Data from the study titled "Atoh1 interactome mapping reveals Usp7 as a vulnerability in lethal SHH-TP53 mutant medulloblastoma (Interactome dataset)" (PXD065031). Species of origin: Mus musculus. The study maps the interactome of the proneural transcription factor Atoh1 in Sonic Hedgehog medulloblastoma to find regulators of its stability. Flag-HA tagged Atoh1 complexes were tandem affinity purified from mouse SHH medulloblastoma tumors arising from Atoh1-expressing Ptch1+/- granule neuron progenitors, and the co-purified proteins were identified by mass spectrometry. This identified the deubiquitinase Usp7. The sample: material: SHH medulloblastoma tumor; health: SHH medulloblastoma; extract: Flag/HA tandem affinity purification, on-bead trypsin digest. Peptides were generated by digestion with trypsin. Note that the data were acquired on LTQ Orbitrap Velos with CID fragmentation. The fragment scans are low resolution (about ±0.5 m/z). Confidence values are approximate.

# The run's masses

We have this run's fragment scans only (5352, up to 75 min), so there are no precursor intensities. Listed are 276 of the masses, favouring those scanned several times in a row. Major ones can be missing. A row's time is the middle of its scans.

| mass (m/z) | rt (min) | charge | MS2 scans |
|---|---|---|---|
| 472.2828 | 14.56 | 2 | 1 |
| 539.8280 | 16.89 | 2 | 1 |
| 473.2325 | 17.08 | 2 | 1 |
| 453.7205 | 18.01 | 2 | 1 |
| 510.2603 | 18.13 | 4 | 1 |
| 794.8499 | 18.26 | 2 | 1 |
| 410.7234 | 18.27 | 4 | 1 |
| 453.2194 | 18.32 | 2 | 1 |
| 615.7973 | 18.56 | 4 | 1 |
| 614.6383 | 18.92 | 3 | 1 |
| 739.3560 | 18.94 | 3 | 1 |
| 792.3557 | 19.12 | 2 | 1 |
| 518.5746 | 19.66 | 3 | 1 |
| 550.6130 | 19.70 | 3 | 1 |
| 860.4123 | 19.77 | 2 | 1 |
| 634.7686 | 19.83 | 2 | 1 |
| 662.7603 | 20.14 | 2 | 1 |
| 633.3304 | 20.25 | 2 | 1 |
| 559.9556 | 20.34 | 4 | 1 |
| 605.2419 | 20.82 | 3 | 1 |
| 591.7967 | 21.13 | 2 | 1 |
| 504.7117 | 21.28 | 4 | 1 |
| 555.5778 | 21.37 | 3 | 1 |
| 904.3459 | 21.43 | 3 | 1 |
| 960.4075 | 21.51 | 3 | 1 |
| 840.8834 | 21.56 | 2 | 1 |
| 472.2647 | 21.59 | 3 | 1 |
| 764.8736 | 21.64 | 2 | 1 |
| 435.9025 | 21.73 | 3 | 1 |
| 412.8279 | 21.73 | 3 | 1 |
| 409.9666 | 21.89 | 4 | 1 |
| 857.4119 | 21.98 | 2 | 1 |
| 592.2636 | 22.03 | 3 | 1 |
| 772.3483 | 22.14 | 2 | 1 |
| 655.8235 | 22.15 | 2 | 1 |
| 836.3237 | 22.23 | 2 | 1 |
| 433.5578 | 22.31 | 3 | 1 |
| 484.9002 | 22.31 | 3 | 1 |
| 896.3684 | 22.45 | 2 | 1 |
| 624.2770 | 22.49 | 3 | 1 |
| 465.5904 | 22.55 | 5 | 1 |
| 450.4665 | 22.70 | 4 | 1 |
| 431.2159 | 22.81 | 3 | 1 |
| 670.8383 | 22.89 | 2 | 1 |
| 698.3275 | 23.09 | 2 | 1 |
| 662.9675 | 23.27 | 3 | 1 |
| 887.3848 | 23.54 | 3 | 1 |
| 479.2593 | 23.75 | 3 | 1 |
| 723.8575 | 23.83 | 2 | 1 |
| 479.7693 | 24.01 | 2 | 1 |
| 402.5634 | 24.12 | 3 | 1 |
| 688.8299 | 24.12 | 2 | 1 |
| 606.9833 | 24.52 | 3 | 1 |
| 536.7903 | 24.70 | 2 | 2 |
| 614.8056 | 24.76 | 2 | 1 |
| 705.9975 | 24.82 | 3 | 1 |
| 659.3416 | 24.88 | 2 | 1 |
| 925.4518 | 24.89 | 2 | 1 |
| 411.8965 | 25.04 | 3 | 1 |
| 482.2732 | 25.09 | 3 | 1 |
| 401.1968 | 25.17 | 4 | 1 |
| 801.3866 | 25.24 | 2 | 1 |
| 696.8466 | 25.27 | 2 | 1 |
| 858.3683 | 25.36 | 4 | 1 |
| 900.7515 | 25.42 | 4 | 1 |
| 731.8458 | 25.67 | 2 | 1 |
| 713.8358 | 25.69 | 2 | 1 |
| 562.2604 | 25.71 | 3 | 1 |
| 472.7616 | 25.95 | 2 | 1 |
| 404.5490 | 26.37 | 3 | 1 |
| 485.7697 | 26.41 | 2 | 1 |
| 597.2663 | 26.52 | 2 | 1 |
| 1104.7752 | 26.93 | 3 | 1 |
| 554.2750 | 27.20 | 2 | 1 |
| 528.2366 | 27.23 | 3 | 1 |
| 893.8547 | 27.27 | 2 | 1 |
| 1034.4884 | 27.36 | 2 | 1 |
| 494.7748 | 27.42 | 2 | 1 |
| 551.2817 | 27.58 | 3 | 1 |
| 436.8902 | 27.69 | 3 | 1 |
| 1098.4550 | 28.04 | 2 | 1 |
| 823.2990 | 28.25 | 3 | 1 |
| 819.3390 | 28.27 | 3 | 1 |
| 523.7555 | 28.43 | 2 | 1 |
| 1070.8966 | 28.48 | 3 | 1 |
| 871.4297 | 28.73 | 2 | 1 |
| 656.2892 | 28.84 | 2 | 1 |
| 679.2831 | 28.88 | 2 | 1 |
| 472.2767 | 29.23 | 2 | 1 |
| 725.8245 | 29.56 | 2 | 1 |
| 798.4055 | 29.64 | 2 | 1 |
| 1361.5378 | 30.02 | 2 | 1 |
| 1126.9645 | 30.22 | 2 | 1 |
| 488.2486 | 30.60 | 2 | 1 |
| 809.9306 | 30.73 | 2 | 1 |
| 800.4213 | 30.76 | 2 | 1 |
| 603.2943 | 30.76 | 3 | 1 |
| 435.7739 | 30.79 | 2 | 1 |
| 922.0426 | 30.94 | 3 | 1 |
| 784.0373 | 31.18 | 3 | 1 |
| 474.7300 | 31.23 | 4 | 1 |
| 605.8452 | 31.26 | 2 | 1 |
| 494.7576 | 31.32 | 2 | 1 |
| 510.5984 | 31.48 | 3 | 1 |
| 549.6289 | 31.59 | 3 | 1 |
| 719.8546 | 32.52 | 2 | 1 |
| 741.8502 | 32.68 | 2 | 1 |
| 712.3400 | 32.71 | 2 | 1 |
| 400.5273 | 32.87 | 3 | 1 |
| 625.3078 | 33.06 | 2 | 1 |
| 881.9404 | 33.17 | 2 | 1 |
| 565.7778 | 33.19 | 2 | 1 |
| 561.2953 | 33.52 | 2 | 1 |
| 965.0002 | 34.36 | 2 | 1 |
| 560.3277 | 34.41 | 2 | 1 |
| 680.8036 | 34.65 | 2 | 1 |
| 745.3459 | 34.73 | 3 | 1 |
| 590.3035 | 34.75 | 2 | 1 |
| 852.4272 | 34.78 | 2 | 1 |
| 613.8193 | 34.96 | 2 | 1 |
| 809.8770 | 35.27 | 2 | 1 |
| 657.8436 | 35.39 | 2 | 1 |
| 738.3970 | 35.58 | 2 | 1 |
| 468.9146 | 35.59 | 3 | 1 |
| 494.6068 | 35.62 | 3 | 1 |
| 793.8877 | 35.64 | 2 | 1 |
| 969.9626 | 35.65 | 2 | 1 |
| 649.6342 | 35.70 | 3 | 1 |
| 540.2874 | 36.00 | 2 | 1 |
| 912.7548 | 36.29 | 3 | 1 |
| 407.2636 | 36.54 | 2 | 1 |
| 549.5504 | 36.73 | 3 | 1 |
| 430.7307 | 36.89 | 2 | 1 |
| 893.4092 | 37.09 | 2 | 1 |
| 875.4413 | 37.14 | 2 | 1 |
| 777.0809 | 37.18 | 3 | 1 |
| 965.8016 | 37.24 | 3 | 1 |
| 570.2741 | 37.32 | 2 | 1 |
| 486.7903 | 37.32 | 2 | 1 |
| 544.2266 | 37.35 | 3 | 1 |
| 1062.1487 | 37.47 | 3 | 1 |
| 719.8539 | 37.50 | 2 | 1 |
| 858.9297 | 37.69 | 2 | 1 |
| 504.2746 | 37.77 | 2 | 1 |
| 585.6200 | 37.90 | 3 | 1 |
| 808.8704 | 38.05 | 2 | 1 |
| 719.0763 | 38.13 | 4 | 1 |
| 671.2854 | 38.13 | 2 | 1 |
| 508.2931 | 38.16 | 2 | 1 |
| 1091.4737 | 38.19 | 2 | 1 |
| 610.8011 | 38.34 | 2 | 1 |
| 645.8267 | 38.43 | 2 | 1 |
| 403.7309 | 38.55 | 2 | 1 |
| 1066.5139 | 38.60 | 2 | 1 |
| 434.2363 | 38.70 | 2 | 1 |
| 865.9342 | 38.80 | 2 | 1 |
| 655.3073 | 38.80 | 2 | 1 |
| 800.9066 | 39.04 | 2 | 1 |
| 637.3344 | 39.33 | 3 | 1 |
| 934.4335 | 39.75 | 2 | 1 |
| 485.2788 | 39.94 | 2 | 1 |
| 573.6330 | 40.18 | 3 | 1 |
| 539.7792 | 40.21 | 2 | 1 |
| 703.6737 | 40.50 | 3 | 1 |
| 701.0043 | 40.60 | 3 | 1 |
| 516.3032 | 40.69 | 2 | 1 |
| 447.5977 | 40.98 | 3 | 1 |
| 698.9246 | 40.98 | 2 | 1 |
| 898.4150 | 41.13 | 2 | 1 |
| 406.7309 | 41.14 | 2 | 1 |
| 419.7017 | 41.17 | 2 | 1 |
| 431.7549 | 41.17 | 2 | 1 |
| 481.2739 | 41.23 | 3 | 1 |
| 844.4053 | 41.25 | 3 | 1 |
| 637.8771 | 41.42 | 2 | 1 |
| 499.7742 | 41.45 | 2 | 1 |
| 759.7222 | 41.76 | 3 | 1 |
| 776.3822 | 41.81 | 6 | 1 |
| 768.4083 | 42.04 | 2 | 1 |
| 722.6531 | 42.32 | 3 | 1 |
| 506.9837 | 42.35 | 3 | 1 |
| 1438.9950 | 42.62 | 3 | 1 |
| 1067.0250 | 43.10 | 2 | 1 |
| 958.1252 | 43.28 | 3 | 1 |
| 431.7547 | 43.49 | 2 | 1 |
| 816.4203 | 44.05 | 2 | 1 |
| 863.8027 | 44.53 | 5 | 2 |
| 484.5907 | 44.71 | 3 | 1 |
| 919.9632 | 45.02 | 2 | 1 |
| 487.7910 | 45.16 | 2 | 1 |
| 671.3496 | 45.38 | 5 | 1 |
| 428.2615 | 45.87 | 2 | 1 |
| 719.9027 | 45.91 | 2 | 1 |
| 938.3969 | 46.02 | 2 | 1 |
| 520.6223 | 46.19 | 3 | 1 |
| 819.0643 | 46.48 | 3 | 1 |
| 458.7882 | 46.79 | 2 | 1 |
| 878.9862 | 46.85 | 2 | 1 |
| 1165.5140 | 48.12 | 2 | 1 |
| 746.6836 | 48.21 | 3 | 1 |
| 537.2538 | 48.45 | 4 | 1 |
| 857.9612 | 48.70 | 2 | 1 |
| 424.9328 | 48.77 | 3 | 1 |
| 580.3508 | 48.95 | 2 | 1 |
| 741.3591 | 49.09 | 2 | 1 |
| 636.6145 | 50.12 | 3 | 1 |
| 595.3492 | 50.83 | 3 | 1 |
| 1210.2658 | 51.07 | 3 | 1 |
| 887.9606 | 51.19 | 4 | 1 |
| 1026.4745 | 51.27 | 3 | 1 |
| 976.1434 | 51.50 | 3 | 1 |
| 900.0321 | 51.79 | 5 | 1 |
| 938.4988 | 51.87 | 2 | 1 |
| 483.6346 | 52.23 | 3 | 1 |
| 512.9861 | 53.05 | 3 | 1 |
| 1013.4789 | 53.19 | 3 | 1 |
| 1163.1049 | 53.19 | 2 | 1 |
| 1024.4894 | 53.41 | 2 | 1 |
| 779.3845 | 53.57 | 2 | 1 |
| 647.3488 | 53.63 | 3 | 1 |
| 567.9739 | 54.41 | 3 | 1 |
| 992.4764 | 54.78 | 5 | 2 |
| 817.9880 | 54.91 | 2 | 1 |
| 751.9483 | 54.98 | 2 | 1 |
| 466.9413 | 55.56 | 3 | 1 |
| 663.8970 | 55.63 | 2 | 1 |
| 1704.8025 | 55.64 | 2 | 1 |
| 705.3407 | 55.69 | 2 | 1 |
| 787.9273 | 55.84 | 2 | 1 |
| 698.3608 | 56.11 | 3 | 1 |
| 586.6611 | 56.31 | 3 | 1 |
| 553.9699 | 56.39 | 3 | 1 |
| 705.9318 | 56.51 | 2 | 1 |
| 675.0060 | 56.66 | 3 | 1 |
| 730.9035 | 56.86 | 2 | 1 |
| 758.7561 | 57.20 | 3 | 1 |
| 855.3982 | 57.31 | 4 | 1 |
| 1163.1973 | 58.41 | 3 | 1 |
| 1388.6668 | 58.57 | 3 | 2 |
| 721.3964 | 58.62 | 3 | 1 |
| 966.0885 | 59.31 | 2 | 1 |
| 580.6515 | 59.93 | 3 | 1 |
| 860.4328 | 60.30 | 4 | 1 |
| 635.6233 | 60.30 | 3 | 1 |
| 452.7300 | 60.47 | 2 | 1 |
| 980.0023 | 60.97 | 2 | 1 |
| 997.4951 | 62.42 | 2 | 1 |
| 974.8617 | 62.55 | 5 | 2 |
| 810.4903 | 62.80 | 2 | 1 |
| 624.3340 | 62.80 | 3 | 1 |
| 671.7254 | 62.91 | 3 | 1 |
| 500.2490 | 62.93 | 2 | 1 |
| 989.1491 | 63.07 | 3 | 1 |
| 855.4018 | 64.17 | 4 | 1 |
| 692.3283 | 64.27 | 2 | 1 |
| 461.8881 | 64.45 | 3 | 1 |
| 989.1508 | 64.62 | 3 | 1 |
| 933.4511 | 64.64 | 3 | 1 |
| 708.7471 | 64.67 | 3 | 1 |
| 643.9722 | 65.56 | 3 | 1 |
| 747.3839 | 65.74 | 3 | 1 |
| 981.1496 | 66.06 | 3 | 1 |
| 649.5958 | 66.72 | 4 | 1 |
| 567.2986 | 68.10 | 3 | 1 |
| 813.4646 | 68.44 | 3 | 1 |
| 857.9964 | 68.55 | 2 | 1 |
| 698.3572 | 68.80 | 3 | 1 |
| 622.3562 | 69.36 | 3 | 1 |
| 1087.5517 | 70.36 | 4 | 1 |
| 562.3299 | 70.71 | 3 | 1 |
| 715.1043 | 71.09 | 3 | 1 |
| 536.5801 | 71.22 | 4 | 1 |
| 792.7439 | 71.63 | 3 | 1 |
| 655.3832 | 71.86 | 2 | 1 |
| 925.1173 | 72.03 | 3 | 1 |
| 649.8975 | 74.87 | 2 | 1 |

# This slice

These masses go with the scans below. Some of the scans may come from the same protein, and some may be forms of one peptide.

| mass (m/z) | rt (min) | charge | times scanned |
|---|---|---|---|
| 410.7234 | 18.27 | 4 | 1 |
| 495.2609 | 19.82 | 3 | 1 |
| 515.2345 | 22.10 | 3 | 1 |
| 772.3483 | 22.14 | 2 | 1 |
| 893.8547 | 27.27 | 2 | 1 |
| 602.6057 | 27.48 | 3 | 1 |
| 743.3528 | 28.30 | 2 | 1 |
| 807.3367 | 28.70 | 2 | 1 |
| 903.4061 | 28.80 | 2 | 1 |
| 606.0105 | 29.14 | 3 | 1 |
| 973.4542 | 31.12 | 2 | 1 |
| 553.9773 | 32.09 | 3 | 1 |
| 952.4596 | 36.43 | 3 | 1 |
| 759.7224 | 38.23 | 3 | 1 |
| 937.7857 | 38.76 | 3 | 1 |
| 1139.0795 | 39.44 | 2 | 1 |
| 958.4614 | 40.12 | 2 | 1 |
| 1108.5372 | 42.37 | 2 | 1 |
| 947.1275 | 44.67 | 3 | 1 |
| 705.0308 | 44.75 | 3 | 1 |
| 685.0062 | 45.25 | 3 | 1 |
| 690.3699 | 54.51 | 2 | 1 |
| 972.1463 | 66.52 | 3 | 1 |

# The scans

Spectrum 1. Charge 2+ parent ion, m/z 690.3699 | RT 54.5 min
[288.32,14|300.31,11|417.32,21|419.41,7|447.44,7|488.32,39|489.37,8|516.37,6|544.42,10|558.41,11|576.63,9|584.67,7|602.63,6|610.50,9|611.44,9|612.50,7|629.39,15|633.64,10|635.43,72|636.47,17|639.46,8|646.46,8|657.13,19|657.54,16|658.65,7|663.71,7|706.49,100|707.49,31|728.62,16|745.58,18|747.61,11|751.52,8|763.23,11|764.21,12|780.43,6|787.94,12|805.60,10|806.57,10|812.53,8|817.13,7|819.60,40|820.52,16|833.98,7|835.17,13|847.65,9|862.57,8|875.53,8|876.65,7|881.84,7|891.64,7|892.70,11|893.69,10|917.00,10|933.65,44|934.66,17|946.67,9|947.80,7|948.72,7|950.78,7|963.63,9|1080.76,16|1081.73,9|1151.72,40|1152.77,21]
First choice: VEAFNLAFAELR [99%]
Fragment assignments: 288.32 y2 | 300.31 b3 | 417.32 y3 | 419.41 a4 | 447.44 b4 | 488.32 y4 | 489.37 y4 13C | 544.42 b5-NH3 | 576.63 y10++ | 635.43 y5 | 636.47 y5 13C | 646.46 a6 | 706.49 y6 | 707.49 y6 13C | 745.58 b7 | 819.60 y7 | 820.52 y7 13C | 875.53 b8-NH3 | 892.70 b8 | 933.65 y8 | 934.66 y8 13C | 946.67 b9-NH3 | 963.63 b9 | 1080.76 y9 | 1081.73 y9 13C | 1151.72 y10 | 1152.77 y10 13C

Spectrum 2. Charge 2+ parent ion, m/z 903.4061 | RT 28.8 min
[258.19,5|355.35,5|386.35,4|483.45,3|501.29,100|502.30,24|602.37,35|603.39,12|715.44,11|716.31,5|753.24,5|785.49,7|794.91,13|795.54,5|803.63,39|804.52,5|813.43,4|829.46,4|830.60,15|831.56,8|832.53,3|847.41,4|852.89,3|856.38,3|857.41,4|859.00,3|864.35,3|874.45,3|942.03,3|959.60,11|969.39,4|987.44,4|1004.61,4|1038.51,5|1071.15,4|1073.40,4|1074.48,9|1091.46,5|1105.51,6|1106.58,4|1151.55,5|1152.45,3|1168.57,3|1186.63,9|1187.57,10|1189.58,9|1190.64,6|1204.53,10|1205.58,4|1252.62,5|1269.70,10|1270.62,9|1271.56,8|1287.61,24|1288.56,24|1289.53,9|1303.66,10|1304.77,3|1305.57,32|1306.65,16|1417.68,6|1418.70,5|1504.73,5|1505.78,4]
First choice: SITSNNDDEDLTPEQK [99%]
Fragment assignments: 258.19 y2-NH3 | 386.35 y3-H2O | 501.29 y4 | 502.30 y4 13C | 602.37 y5 | 603.39 y5 13C | 715.44 y6 | 716.31 y6 13C | 803.63 y14++ | 813.43 y7-NH3 | 829.46 b8-H2O | 830.60 y7 | 831.56 y7 13C | 847.41 b8 | 959.60 y8 | 1073.40 b10-H2O | 1074.48 y9 | 1091.46 b10 | 1186.63 b11-H2O | 1187.57 b11-NH3 | 1189.58 y10 | 1190.64 y10 13C | 1204.53 b11 | 1205.58 b11 13C | 1287.61 b12-H2O | 1303.66 y11 | 1304.77 y11 13C | 1305.57 b12 | 1306.65 b12 13C | 1417.68 y12 | 1418.70 y12 13C | 1504.73 y13 | 1505.78 y13 13C

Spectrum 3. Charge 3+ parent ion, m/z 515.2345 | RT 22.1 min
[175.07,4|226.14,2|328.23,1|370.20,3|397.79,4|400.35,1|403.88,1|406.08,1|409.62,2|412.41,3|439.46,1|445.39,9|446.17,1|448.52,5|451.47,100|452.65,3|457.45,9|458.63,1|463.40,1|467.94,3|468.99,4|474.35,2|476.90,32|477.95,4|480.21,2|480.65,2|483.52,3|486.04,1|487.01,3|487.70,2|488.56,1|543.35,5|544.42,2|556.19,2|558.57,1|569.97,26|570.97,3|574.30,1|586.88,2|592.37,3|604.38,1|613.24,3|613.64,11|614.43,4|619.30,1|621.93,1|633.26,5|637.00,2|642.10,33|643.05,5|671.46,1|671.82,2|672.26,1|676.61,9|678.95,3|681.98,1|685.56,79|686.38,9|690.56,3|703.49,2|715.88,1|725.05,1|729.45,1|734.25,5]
First choice: SSSGSWGTGGHPSPSR [99%]
Fragment assignments: 397.79 y8++ | 457.45 y14+++ | 476.90 y10++ | 543.35 y5 | 544.42 y5 13C | 569.97 y11++ | 592.37 b6 | 613.64 y12++ | 642.10 y13++ or b14++ | 685.56 y14++ or b15++

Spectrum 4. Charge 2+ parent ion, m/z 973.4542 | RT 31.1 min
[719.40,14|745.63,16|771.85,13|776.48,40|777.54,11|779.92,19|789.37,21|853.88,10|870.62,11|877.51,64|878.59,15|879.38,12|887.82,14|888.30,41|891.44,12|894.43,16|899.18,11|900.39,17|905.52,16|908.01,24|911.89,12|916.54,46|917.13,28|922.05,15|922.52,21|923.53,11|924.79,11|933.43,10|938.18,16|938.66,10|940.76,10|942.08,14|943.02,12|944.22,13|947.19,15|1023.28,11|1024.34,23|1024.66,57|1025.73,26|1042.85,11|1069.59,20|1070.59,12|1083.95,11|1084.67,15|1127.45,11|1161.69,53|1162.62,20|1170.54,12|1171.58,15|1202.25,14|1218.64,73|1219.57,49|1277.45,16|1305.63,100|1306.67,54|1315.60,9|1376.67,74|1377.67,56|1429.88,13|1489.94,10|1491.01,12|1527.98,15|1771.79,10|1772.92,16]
First choice: NGPTSLASGHFTGSNVEDR [99%]
Fragment assignments: 719.40 y6 | 745.63 y14++ | 776.48 y7 | 777.54 y7 13C | 877.51 y8 | 878.59 y8 13C | 888.30 y17++ | 905.52 b10-NH3 | 916.54 y18++ | 922.52 b10 | 923.53 b10 13C | 1024.66 y9 | 1025.73 y9 13C | 1069.59 b11 | 1070.59 b11 13C | 1161.69 y10 | 1162.62 y10 13C | 1170.54 b12 | 1218.64 y11 | 1219.57 y11 13C | 1305.63 y12 | 1306.67 y12 13C | 1376.67 y13 | 1377.67 y13 13C | 1771.79 b18

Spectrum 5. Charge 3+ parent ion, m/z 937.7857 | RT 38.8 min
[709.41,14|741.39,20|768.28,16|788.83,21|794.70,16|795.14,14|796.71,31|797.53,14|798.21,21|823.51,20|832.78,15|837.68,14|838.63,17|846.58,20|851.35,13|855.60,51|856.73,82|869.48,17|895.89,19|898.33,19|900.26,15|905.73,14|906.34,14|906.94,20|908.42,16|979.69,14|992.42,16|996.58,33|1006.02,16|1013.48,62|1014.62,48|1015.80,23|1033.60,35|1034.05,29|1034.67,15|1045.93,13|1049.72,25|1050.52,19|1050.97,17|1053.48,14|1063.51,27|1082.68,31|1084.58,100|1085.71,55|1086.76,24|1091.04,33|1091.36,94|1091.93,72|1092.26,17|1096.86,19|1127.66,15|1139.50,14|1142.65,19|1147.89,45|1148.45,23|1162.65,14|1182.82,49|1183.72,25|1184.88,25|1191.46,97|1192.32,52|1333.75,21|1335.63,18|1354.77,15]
First choice: EDSVSLN[Deamidated]GNHSVLSSTVAASNTELNHK [65%]; alternatively EDSVSLNGN[Deamidated]HSVLSSTVAASNTELNHK [5%]
These differ only in where the modification sits.
Fragment assignments (first sequence): 741.39 y6 | 855.60 y7 | 856.73 y25+++ | 900.26 b18++ | 1013.48 y9 | 1014.62 y9 13C | 1033.60 y20++ | 1084.58 y10 | 1085.71 y10 13C | 1091.36 y21++ | 1147.89 y22++ | 1191.46 y23++

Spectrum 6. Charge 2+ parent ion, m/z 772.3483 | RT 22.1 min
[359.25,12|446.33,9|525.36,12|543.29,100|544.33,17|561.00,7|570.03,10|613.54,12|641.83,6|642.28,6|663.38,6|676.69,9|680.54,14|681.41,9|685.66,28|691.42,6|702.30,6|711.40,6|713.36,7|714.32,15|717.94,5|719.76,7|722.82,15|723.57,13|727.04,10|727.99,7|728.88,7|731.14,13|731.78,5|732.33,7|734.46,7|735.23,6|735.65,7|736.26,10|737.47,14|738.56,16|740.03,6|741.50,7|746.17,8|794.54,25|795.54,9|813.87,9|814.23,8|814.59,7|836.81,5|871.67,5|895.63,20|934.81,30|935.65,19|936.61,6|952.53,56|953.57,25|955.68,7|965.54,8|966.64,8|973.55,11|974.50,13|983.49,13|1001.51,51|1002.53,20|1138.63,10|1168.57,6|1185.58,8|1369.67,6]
The same neutral mass as scan 3, in a different charge state and at about the same time. The peaks in common include that scan's y5, y11++ and y12++.
First choice: SSSGSWGTGGHPSPSR [99%]
Fragment assignments: 359.25 y3 | 446.33 y4 | 525.36 y5-H2O | 543.29 y5 | 544.33 y5 13C | 570.03 y11++ | 613.54 y12++ | 663.38 y6-NH3 | 680.54 y6 | 685.66 y14++ or b15++ | 728.88 y15++ | 737.47 y7 | 794.54 y8 | 795.54 y8 13C | 895.63 y9 | 952.53 y10 | 953.57 y10 13C | 973.55 a11 | 983.49 b11-H2O | 1001.51 b11 | 1002.53 b11 13C | 1138.63 y11 | 1185.58 b13

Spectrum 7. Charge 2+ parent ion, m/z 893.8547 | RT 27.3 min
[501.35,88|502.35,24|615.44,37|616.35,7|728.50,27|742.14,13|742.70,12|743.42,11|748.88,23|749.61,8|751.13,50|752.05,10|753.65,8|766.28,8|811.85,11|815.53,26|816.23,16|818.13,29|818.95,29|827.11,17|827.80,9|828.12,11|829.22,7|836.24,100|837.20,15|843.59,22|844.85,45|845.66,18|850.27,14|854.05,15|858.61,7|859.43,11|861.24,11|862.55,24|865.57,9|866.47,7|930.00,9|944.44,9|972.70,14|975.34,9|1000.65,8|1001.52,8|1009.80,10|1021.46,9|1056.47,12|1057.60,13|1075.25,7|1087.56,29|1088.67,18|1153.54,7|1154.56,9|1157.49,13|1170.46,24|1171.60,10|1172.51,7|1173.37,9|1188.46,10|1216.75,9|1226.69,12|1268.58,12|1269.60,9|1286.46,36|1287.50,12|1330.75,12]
First choice: TSS[Phospho]TNEDEDLNPEQK [55%]; alternatively TS[Phospho]STNEDEDLNPEQK [35%]
These differ only in where the modification sits.
Fragment assignments (first sequence): 501.35 y4 | 502.35 y4 13C | 615.44 y5 | 616.35 y5 13C | 728.50 y6 | 751.13 y13-H3PO4++ | 815.53 b7 | 843.59 y7 | 844.85 parent-H3PO4++ | 944.44 b8 | 972.70 y8 | 1087.56 y9 | 1088.67 y9 13C | 1154.56 b10-H2O | 1188.46 b11-H3PO4 | 1216.75 y10 | 1268.58 b11-H2O | 1269.60 b11-H2O 13C | 1286.46 b11 | 1287.50 b11 13C | 1330.75 y11

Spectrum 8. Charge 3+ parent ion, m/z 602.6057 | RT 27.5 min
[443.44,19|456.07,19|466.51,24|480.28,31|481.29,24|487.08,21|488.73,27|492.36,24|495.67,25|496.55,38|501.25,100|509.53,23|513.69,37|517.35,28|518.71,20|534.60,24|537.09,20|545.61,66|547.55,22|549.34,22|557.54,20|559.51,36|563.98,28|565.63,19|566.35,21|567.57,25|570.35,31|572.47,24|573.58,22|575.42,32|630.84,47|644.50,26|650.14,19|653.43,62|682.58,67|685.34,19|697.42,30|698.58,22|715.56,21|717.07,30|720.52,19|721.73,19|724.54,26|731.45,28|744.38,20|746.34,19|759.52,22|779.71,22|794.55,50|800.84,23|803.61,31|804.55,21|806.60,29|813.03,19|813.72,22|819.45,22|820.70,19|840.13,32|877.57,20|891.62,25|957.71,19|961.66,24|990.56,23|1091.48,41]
Same neutral mass as scan 2, at another charge. Recurring here: that scan's b10, y4, y6 and y14++.
First choice: SITSNNDDEDLTPEQK [90%]
Fragment assignments: 480.28 y8++ | 488.73 b9++ | 501.25 y4 | 653.43 b12++ | 697.42 y6-H2O | 715.56 y6 | 803.61 y14++ | 1091.48 b10

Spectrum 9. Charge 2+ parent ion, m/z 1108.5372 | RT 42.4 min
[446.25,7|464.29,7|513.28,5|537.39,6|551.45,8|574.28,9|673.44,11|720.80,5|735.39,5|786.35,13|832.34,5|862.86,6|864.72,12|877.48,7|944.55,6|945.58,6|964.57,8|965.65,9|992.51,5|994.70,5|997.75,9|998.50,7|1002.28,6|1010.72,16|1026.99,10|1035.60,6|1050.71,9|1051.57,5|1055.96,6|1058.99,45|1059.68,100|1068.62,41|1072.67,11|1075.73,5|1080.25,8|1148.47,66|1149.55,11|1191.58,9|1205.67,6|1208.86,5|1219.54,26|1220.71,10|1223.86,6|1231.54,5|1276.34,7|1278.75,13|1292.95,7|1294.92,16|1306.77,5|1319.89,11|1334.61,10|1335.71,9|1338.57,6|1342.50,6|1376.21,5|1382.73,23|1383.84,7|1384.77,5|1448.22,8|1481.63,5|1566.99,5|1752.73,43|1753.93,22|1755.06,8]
First choice: VPPGLPSSVYAPSPNSDDFNR [99%]
Fragment assignments: 446.25 b5-H2O | 464.29 b5 | 551.45 y4 | 964.57 y8 | 997.75 b10 | 1010.72 y19++ | 1058.99 y20++ | 1068.62 b11 | 1148.47 y10 | 1149.55 y10 13C | 1219.54 y11 | 1220.71 y11 13C | 1382.73 y12 | 1383.84 y12 13C | 1481.63 y13 | 1752.73 y16 | 1753.93 y16 13C

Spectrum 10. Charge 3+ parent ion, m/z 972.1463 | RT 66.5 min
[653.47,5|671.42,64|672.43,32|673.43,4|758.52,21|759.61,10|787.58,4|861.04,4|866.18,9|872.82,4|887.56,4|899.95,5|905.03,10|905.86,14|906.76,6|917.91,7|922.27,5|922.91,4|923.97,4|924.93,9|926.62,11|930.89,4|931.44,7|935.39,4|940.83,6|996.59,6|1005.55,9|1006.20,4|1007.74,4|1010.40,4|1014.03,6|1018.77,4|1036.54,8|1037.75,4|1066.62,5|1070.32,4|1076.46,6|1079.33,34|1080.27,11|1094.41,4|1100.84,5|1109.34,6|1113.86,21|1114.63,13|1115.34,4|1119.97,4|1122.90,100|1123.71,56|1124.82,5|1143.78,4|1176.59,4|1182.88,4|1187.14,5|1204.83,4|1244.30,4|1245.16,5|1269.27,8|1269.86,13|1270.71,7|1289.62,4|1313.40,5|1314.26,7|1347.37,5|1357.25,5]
First choice: MAALGTDKELSDLLDFSAMFSPPVSSGK [90%]
Fragment assignments: 653.47 y7-H2O | 671.42 y7 | 672.43 y7 13C | 758.52 y8 | 759.61 y8 13C | 787.58 b15++ | 861.04 b16++ | 887.56 y9-H2O | 1005.55 b19++ | 1036.54 y10 | 1079.33 b20++ | 1113.86 b21-H2O++ | 1122.90 b21++ | 1269.27 b24++

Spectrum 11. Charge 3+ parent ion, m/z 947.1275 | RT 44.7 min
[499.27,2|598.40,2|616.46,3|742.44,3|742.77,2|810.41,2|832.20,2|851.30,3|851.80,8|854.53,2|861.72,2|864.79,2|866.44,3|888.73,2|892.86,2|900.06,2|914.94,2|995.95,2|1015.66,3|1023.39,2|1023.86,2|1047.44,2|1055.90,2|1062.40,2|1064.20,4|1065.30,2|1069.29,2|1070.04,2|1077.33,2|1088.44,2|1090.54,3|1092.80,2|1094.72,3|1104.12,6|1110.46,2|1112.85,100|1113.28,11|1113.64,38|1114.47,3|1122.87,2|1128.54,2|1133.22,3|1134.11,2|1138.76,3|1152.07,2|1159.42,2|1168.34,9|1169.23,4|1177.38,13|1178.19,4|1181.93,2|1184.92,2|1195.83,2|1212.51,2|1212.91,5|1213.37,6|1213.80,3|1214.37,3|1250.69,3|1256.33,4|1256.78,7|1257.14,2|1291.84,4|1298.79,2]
First choice: VSAASAEPPNTLPGAHPGLSESTNPMGHL [90%]
Fragment assignments: 616.46 b7 | 851.80 y17++ | 1015.66 y20++ | 1064.20 y21++ | 1112.85 y22++ | 1138.76 b12 | 1168.34 y23-H2O++ or y11-NH3 | 1177.38 y23++ | 1212.51 y24++ | 1256.33 y25++ | 1291.84 y26++

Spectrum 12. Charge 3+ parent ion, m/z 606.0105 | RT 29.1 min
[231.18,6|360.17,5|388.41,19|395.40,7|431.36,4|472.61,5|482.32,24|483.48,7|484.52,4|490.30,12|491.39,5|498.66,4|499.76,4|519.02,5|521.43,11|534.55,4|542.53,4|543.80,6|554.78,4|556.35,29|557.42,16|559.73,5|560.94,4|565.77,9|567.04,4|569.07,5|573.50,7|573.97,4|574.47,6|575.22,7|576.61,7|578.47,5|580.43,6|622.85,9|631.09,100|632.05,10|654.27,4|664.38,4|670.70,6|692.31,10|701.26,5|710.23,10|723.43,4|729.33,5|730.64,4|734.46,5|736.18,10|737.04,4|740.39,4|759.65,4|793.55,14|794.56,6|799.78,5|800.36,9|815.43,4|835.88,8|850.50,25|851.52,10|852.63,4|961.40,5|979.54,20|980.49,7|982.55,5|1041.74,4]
First choice: RRPLHDSVALDPLQAK [99%]
Fragment assignments: 388.41 b6++ | 521.43 y10++ | 556.35 y5 | 573.50 b10++ | 631.09 b11++ | 736.18 b13++ | 800.36 b14++ | 835.88 b15++ | 961.40 b8 | 1041.74 y10

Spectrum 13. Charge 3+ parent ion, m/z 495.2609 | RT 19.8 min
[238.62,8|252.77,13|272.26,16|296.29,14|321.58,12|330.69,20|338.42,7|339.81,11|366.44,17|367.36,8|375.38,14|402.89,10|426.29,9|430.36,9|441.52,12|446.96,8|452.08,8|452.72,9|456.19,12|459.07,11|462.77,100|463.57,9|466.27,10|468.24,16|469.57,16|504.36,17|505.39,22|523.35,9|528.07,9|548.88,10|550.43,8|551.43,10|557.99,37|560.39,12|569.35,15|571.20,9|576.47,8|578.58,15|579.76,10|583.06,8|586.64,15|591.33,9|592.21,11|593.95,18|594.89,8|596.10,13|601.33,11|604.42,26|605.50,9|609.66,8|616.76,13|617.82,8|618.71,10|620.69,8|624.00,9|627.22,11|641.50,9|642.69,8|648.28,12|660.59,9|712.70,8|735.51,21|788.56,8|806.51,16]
First choice: RPLHSSAMEVQTK [99%]
Fragment assignments: 339.81 b6++ | 375.38 b7++ | 504.36 b4 | 505.39 b9++ | 550.43 y10-H2O++ | 591.33 b5 | 604.42 y5 | 605.50 y5 13C | 735.51 y6 | 806.51 y7

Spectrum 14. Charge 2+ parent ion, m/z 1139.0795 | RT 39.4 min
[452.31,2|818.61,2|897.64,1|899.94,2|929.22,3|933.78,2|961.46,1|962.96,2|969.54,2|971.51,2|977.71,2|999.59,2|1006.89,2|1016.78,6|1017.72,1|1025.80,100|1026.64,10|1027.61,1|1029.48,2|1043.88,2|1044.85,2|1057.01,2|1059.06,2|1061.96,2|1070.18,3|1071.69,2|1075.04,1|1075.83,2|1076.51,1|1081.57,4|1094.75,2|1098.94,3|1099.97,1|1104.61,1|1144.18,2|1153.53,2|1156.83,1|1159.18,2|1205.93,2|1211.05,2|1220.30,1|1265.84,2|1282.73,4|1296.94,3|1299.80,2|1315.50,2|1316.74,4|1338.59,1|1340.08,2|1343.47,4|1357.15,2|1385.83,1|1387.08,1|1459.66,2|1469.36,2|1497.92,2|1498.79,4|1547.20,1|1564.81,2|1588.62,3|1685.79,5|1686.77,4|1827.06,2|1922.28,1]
First choice: KVPPGLPSSVYAPSASTADYNR [90%]
Fragment assignments: 452.31 y3 | 1016.78 y20-H2O++ | 1025.80 y20++ | 1081.57 y10 | 1265.84 a13 | 1588.62 y15 | 1685.79 y16 | 1686.77 y16 13C

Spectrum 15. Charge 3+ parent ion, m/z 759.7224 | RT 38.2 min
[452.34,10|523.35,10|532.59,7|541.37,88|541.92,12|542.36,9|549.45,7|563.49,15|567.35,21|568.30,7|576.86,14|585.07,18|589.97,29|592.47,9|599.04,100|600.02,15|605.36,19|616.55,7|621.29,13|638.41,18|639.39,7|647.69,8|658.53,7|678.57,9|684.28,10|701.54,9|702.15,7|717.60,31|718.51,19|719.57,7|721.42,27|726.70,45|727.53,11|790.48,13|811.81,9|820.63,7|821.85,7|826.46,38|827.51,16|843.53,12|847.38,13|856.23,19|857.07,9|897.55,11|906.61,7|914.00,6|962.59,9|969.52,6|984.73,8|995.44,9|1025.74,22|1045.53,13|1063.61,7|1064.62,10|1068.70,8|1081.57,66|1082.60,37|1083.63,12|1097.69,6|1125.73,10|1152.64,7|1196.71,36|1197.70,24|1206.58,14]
The same neutral mass as scan 14, in a different charge state. Recurring here: that scan's y3, y10 and y20++.
First choice: KVPPGLPSSVYAPSASTADYNR [99%]
Fragment assignments: 452.34 y3 | 541.37 y10++ | 563.49 b11++ | 567.35 y4 | 568.30 y4 13C | 576.86 y11++ | 589.97 b12-H2O++ | 592.47 b6 | 599.04 b12++ | 621.29 y5-NH3 | 638.41 y5 | 639.39 y5 13C | 647.69 b13++ | 658.53 y12++ | 717.60 b15-H2O++ | 721.42 y6-H2O | 726.70 b15++ | 820.63 b17++ | 826.46 y7 | 827.51 y7 13C | 843.53 y16++ | 856.23 b18++ | 897.55 y8 | 962.59 b10 | 1025.74 y20++ | 1063.61 y10-H2O | 1081.57 y10 | 1082.60 y10 13C | 1125.73 b11 | 1152.64 y11 | 1196.71 b12 | 1197.70 b12 13C

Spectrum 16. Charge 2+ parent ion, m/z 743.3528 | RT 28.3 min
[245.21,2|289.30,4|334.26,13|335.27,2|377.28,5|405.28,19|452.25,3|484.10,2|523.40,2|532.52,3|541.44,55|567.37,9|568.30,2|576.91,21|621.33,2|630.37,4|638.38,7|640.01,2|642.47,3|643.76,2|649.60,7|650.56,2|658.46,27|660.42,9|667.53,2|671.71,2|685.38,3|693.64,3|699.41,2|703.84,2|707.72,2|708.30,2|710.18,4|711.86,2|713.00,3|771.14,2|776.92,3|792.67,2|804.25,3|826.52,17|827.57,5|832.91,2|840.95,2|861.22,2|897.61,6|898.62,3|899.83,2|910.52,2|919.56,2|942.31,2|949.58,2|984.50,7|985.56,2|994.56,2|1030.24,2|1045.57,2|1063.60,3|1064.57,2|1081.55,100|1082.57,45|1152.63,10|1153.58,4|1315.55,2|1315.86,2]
First choice: AVYAPSASTADYNR [99%]
Fragment assignments: 289.30 y2 | 334.26 b3 | 377.28 a4 | 405.28 b4 | 452.25 y3 | 541.44 y10++ | 567.37 y4 | 568.30 y4 13C | 576.91 y11++ | 621.33 y5-NH3 | 638.38 y5 | 642.47 b7-H2O | 658.46 y12++ | 660.42 b7 | 826.52 y7 | 827.57 y7 13C | 897.61 y8 | 898.62 y8 13C | 919.56 b10 | 984.50 y9 | 985.56 y9 13C | 1063.60 y10-H2O | 1081.55 y10 | 1082.57 y10 13C | 1152.63 y11 | 1153.58 y11 13C

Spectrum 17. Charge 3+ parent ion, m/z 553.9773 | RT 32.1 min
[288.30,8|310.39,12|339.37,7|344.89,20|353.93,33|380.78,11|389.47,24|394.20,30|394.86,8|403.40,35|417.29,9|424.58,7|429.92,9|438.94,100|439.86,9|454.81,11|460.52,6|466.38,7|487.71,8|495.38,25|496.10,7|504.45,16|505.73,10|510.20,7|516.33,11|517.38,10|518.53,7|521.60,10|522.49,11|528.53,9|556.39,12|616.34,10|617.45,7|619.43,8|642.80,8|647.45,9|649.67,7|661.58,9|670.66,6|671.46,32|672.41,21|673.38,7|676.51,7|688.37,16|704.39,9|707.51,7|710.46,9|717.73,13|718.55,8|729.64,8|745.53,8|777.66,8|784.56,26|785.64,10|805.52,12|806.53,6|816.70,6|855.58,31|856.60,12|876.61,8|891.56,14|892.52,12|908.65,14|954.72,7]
Relative to scan 12, this peptide measures about 156.10 Da lighter. The peaks in common include scan 12's y5 and y10++. Moved by the same mass, divided by the ion's charge: that scan's b6++ to 310.39 (b5++ here), b8 to 805.52 (b7 here), b10++ to 495.38 (b9++ here).
First choice: RPLHDSVALDPLQAK [99%]
Fragment assignments: 310.39 b5++ | 339.37 a3 | 353.93 b6++ | 403.40 b7++ | 429.92 b8-H2O++ | 438.94 b8++ | 495.38 b9++ | 504.45 b4 | 521.60 y10++ | 556.39 y5 | 619.43 b5 | 647.45 y12++ | 671.46 y6 | 784.56 y7 | 785.64 y7 13C | 805.52 b7 | 806.53 b7 13C | 855.58 y8 | 856.60 y8 13C | 876.61 b8 | 954.72 y9

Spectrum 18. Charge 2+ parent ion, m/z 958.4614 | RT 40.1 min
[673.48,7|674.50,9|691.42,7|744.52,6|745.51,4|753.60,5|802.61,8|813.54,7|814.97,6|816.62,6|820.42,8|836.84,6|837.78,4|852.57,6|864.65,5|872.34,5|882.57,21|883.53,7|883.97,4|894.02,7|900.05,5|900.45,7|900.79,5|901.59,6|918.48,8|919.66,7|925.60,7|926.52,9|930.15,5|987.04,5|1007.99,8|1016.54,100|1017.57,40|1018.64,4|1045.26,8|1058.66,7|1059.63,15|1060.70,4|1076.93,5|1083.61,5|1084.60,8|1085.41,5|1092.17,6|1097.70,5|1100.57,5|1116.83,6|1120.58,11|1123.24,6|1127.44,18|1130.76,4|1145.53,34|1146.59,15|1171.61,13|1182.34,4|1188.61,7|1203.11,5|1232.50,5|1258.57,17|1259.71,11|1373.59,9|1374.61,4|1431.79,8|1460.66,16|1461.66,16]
First choice: VLGSVSDLEPVEEADGDGK [99%]
Fragment assignments: 691.42 y7 | 820.42 y8 | 882.57 b9-H2O | 883.53 b9-H2O 13C | 900.45 b9 | 1016.54 y10 | 1017.57 y10 13C | 1127.44 y11-H2O | 1145.53 y11 | 1146.59 y11 13C | 1258.57 y12 | 1259.71 y12 13C | 1373.59 y13 | 1374.61 y13 13C | 1460.66 y14 | 1461.66 y14 13C

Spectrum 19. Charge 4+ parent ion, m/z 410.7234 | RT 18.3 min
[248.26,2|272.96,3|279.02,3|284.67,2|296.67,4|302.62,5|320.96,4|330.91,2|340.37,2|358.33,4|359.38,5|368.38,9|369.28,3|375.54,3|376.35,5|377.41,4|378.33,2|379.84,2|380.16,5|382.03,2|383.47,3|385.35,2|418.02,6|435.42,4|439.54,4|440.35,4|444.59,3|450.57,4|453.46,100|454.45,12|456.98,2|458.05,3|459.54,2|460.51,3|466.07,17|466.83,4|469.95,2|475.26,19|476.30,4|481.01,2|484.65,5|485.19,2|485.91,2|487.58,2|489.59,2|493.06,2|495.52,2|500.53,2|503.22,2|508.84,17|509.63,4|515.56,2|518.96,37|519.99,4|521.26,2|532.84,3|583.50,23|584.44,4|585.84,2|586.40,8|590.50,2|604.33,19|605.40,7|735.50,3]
Compared with scan 13, the neutral mass is about 156.10 Da heavier. The peaks in common include scan 13's y5 and y6. Moved by the same mass, divided by the ion's charge: scan 13's b7++ to 453.46 (b8++ here), b9++ to 583.50 (b10++ here).
First choice: RRPLHSSAMEVQTK [99%]
Fragment assignments: 368.38 y6++ | 376.35 y3 | 453.46 b8++ | 475.26 y4 | 476.30 y4 13C | 518.96 b9++ | 583.50 b10++ | 586.40 y5-H2O | 604.33 y5 | 605.40 y5 13C | 735.50 y6

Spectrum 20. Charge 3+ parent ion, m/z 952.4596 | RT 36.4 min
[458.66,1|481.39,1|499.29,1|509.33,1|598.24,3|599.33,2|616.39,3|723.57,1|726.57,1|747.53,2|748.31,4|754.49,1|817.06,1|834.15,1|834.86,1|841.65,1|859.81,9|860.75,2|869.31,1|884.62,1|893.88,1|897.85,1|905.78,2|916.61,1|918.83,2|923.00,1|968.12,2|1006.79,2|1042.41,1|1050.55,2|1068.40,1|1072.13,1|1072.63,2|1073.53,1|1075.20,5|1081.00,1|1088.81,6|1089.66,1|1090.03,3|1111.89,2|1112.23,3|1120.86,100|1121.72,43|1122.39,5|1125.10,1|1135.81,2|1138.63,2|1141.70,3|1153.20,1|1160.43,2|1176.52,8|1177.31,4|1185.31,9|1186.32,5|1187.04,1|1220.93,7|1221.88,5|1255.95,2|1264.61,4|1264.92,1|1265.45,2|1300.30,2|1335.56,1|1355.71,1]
Compared with scan 11, this peptide measures about 16.00 Da heavier. Shared peaks include scan 11's b7. Moved by the same mass, divided by the ion's charge: scan 11's y17++ to 859.81, y22++ to 1120.86, y23++ to 1185.31, y24++ to 1220.93.
First choice: VSAASAEPPNTLPGAHPGLSESTNPM[Oxidation]GHL [85%]
Fragment assignments: 598.24 b7-H2O | 616.39 b7 | 859.81 y17++ | 1120.86 y22++ | 1185.31 y23++ | 1220.93 y24++

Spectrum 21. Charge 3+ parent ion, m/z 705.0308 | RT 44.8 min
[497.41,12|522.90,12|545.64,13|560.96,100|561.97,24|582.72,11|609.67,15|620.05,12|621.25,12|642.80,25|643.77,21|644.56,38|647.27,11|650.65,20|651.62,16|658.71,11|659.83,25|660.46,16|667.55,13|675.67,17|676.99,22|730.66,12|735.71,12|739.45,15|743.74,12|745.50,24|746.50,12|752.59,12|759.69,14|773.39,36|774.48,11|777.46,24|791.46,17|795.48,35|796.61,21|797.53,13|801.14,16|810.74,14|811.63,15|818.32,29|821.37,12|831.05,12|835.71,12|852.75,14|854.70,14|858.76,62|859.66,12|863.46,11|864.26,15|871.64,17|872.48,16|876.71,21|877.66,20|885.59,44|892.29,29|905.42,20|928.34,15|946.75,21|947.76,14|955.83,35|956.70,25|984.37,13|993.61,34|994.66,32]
First choice: LGTHEGLSPTPFMNSNLIGK [98%]
Fragment assignments: 497.41 b10++ | 560.96 y10++ | 745.50 y7 | 746.50 y7 13C | 777.46 b8-H2O | 795.48 b8 | 796.61 b8 13C | 955.83 b18++ | 993.61 b10

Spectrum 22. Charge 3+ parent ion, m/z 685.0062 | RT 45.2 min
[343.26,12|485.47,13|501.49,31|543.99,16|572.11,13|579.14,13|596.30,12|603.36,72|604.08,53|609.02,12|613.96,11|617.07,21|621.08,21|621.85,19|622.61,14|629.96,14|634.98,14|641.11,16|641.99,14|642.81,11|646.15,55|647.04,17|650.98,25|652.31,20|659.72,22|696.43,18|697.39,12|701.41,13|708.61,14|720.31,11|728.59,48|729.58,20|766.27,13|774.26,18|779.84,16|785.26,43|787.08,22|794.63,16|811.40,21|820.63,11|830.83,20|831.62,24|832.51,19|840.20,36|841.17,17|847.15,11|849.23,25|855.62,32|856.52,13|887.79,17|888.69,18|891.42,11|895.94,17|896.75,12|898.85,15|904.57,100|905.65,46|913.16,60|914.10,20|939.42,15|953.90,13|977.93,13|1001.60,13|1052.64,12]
First choice: VEQQLHEHLQDAMSFLK [90%]
Fragment assignments: 501.49 b8++ | 696.43 y6 | 728.59 y12++ | 785.26 y13++ | 811.40 y7 | 849.23 y14++ | 913.16 y15++ | 939.42 y8 | 953.90 b16++ | 1001.60 b8 | 1052.64 y9

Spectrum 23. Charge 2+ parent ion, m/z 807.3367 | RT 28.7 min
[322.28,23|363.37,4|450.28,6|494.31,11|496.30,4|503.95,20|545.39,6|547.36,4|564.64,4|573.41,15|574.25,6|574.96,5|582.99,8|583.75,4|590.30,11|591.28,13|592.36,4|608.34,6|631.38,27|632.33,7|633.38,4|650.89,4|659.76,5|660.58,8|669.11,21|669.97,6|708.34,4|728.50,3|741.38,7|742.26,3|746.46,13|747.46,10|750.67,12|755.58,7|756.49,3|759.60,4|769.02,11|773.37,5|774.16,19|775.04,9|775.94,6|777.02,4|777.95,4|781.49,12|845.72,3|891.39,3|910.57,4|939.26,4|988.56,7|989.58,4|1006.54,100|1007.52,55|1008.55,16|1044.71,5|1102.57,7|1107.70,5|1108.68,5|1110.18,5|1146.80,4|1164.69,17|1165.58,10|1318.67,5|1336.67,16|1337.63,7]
First choice: NYGDGTPYDHMTSR [99%]
Fragment assignments: 363.37 y3 | 450.28 b4 | 494.31 y4 | 503.95 y8++ | 582.99 y10++ | 590.30 b6-H2O | 591.28 b6-NH3 | 592.36 b6-NH3 13C | 608.34 b6 | 631.38 y5 | 632.33 y5 13C | 669.11 y12++ | 746.46 y6 | 750.67 y13++ | 891.39 y7-H2O | 988.56 y8-H2O | 1006.54 y8 | 1007.52 y8 13C | 1102.57 b10-H2O | 1107.70 y9 | 1108.68 y9 13C | 1164.69 y10 | 1165.58 y10 13C | 1318.67 y12-H2O | 1336.67 y12 | 1337.63 y12 13C

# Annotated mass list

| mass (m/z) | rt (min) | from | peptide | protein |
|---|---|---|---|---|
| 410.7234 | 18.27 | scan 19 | RRPLHSSAMEVQTK | Tcf4 |
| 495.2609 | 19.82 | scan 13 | RPLHSSAMEVQTK | Tcf4 |
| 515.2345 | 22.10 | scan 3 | SSSGSWGTGGHPSPSR | Tcf4 |
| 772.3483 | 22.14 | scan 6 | SSSGSWGTGGHPSPSR | Tcf4 |
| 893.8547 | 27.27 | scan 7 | TSS[Phospho]TNEDEDLNPEQK (site uncertain) | Tcf12 |
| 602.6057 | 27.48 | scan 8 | SITSNNDDEDLTPEQK | a variant or close relative of Tcf4 |
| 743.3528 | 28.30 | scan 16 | AVYAPSASTADYNR | a variant or close relative of Tcf4 |
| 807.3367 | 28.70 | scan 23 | NYGDGTPYDHMTSR | Tcf4 |
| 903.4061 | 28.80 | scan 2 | SITSNNDDEDLTPEQK | a variant or close relative of Tcf4 |
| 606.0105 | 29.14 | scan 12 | RRPLHDSVALDPLQAK | Tcf12 |
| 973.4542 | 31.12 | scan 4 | NGPTSLASGHFTGSNVEDR | Tcf4 |
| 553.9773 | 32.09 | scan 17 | RPLHDSVALDPLQAK | Tcf12 |
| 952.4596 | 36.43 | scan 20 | VSAASAEPPNTLPGAHPGLSESTNPM[Oxidation]GHL | Tcf12 |
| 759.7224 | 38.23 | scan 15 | KVPPGLPSSVYAPSASTADYNR | Tcf4 |
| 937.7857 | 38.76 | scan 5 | EDSVSLN[Deamidated]GNHSVLSSTVAASNTELNHK (uncertain) | Tcf12, if the peptide is right |
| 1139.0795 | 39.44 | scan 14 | KVPPGLPSSVYAPSASTADYNR | Tcf4 |
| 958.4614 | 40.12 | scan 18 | VLGSVSDLEPVEEADGDGK | Nhlh2 |
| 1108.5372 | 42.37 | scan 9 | VPPGLPSSVYAPSPNSDDFNR | Tcf12 |
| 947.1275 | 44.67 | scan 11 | VSAASAEPPNTLPGAHPGLSESTNPMGHL | Tcf12 |
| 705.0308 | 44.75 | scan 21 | LGTHEGLSPTPFMNSNLIGK | Tcf12 |
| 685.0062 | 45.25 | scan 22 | VEQQLHEHLQDAMSFLK | Tcf12 |
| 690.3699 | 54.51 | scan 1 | VEAFNLAFAELR | Nhlh2 (or a close relative) |
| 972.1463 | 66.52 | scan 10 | MAALGTDKELSDLLDFSAMFSPPVSSGK | Tcf4 |

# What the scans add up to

- Scans 1 and 18: 2 peptides of Helix-loop-helix protein 2 (Nhlh2, Q64221). These scans cover residues 31-49 and 90-101 of its 135 residues. 1 of the peptides could also come from a close relative.
- Scans 2, 3, 4, 6, 8, 10, 13, 14, 15, 16, 19 and 23: 9 peptides of Transcription factor 4 (Tcf4, Q60722) or of its close relatives.
- Scans 7, 9, 11, 12, 17, 20, 21 and 22: 7 peptides of Transcription factor 12 (Tcf12, Q61286). These scans cover residues 91-110, 166-181, 186-206, 400-416, 581-595 and 678-706 of its 706 residues. Scan 5 may belong here too.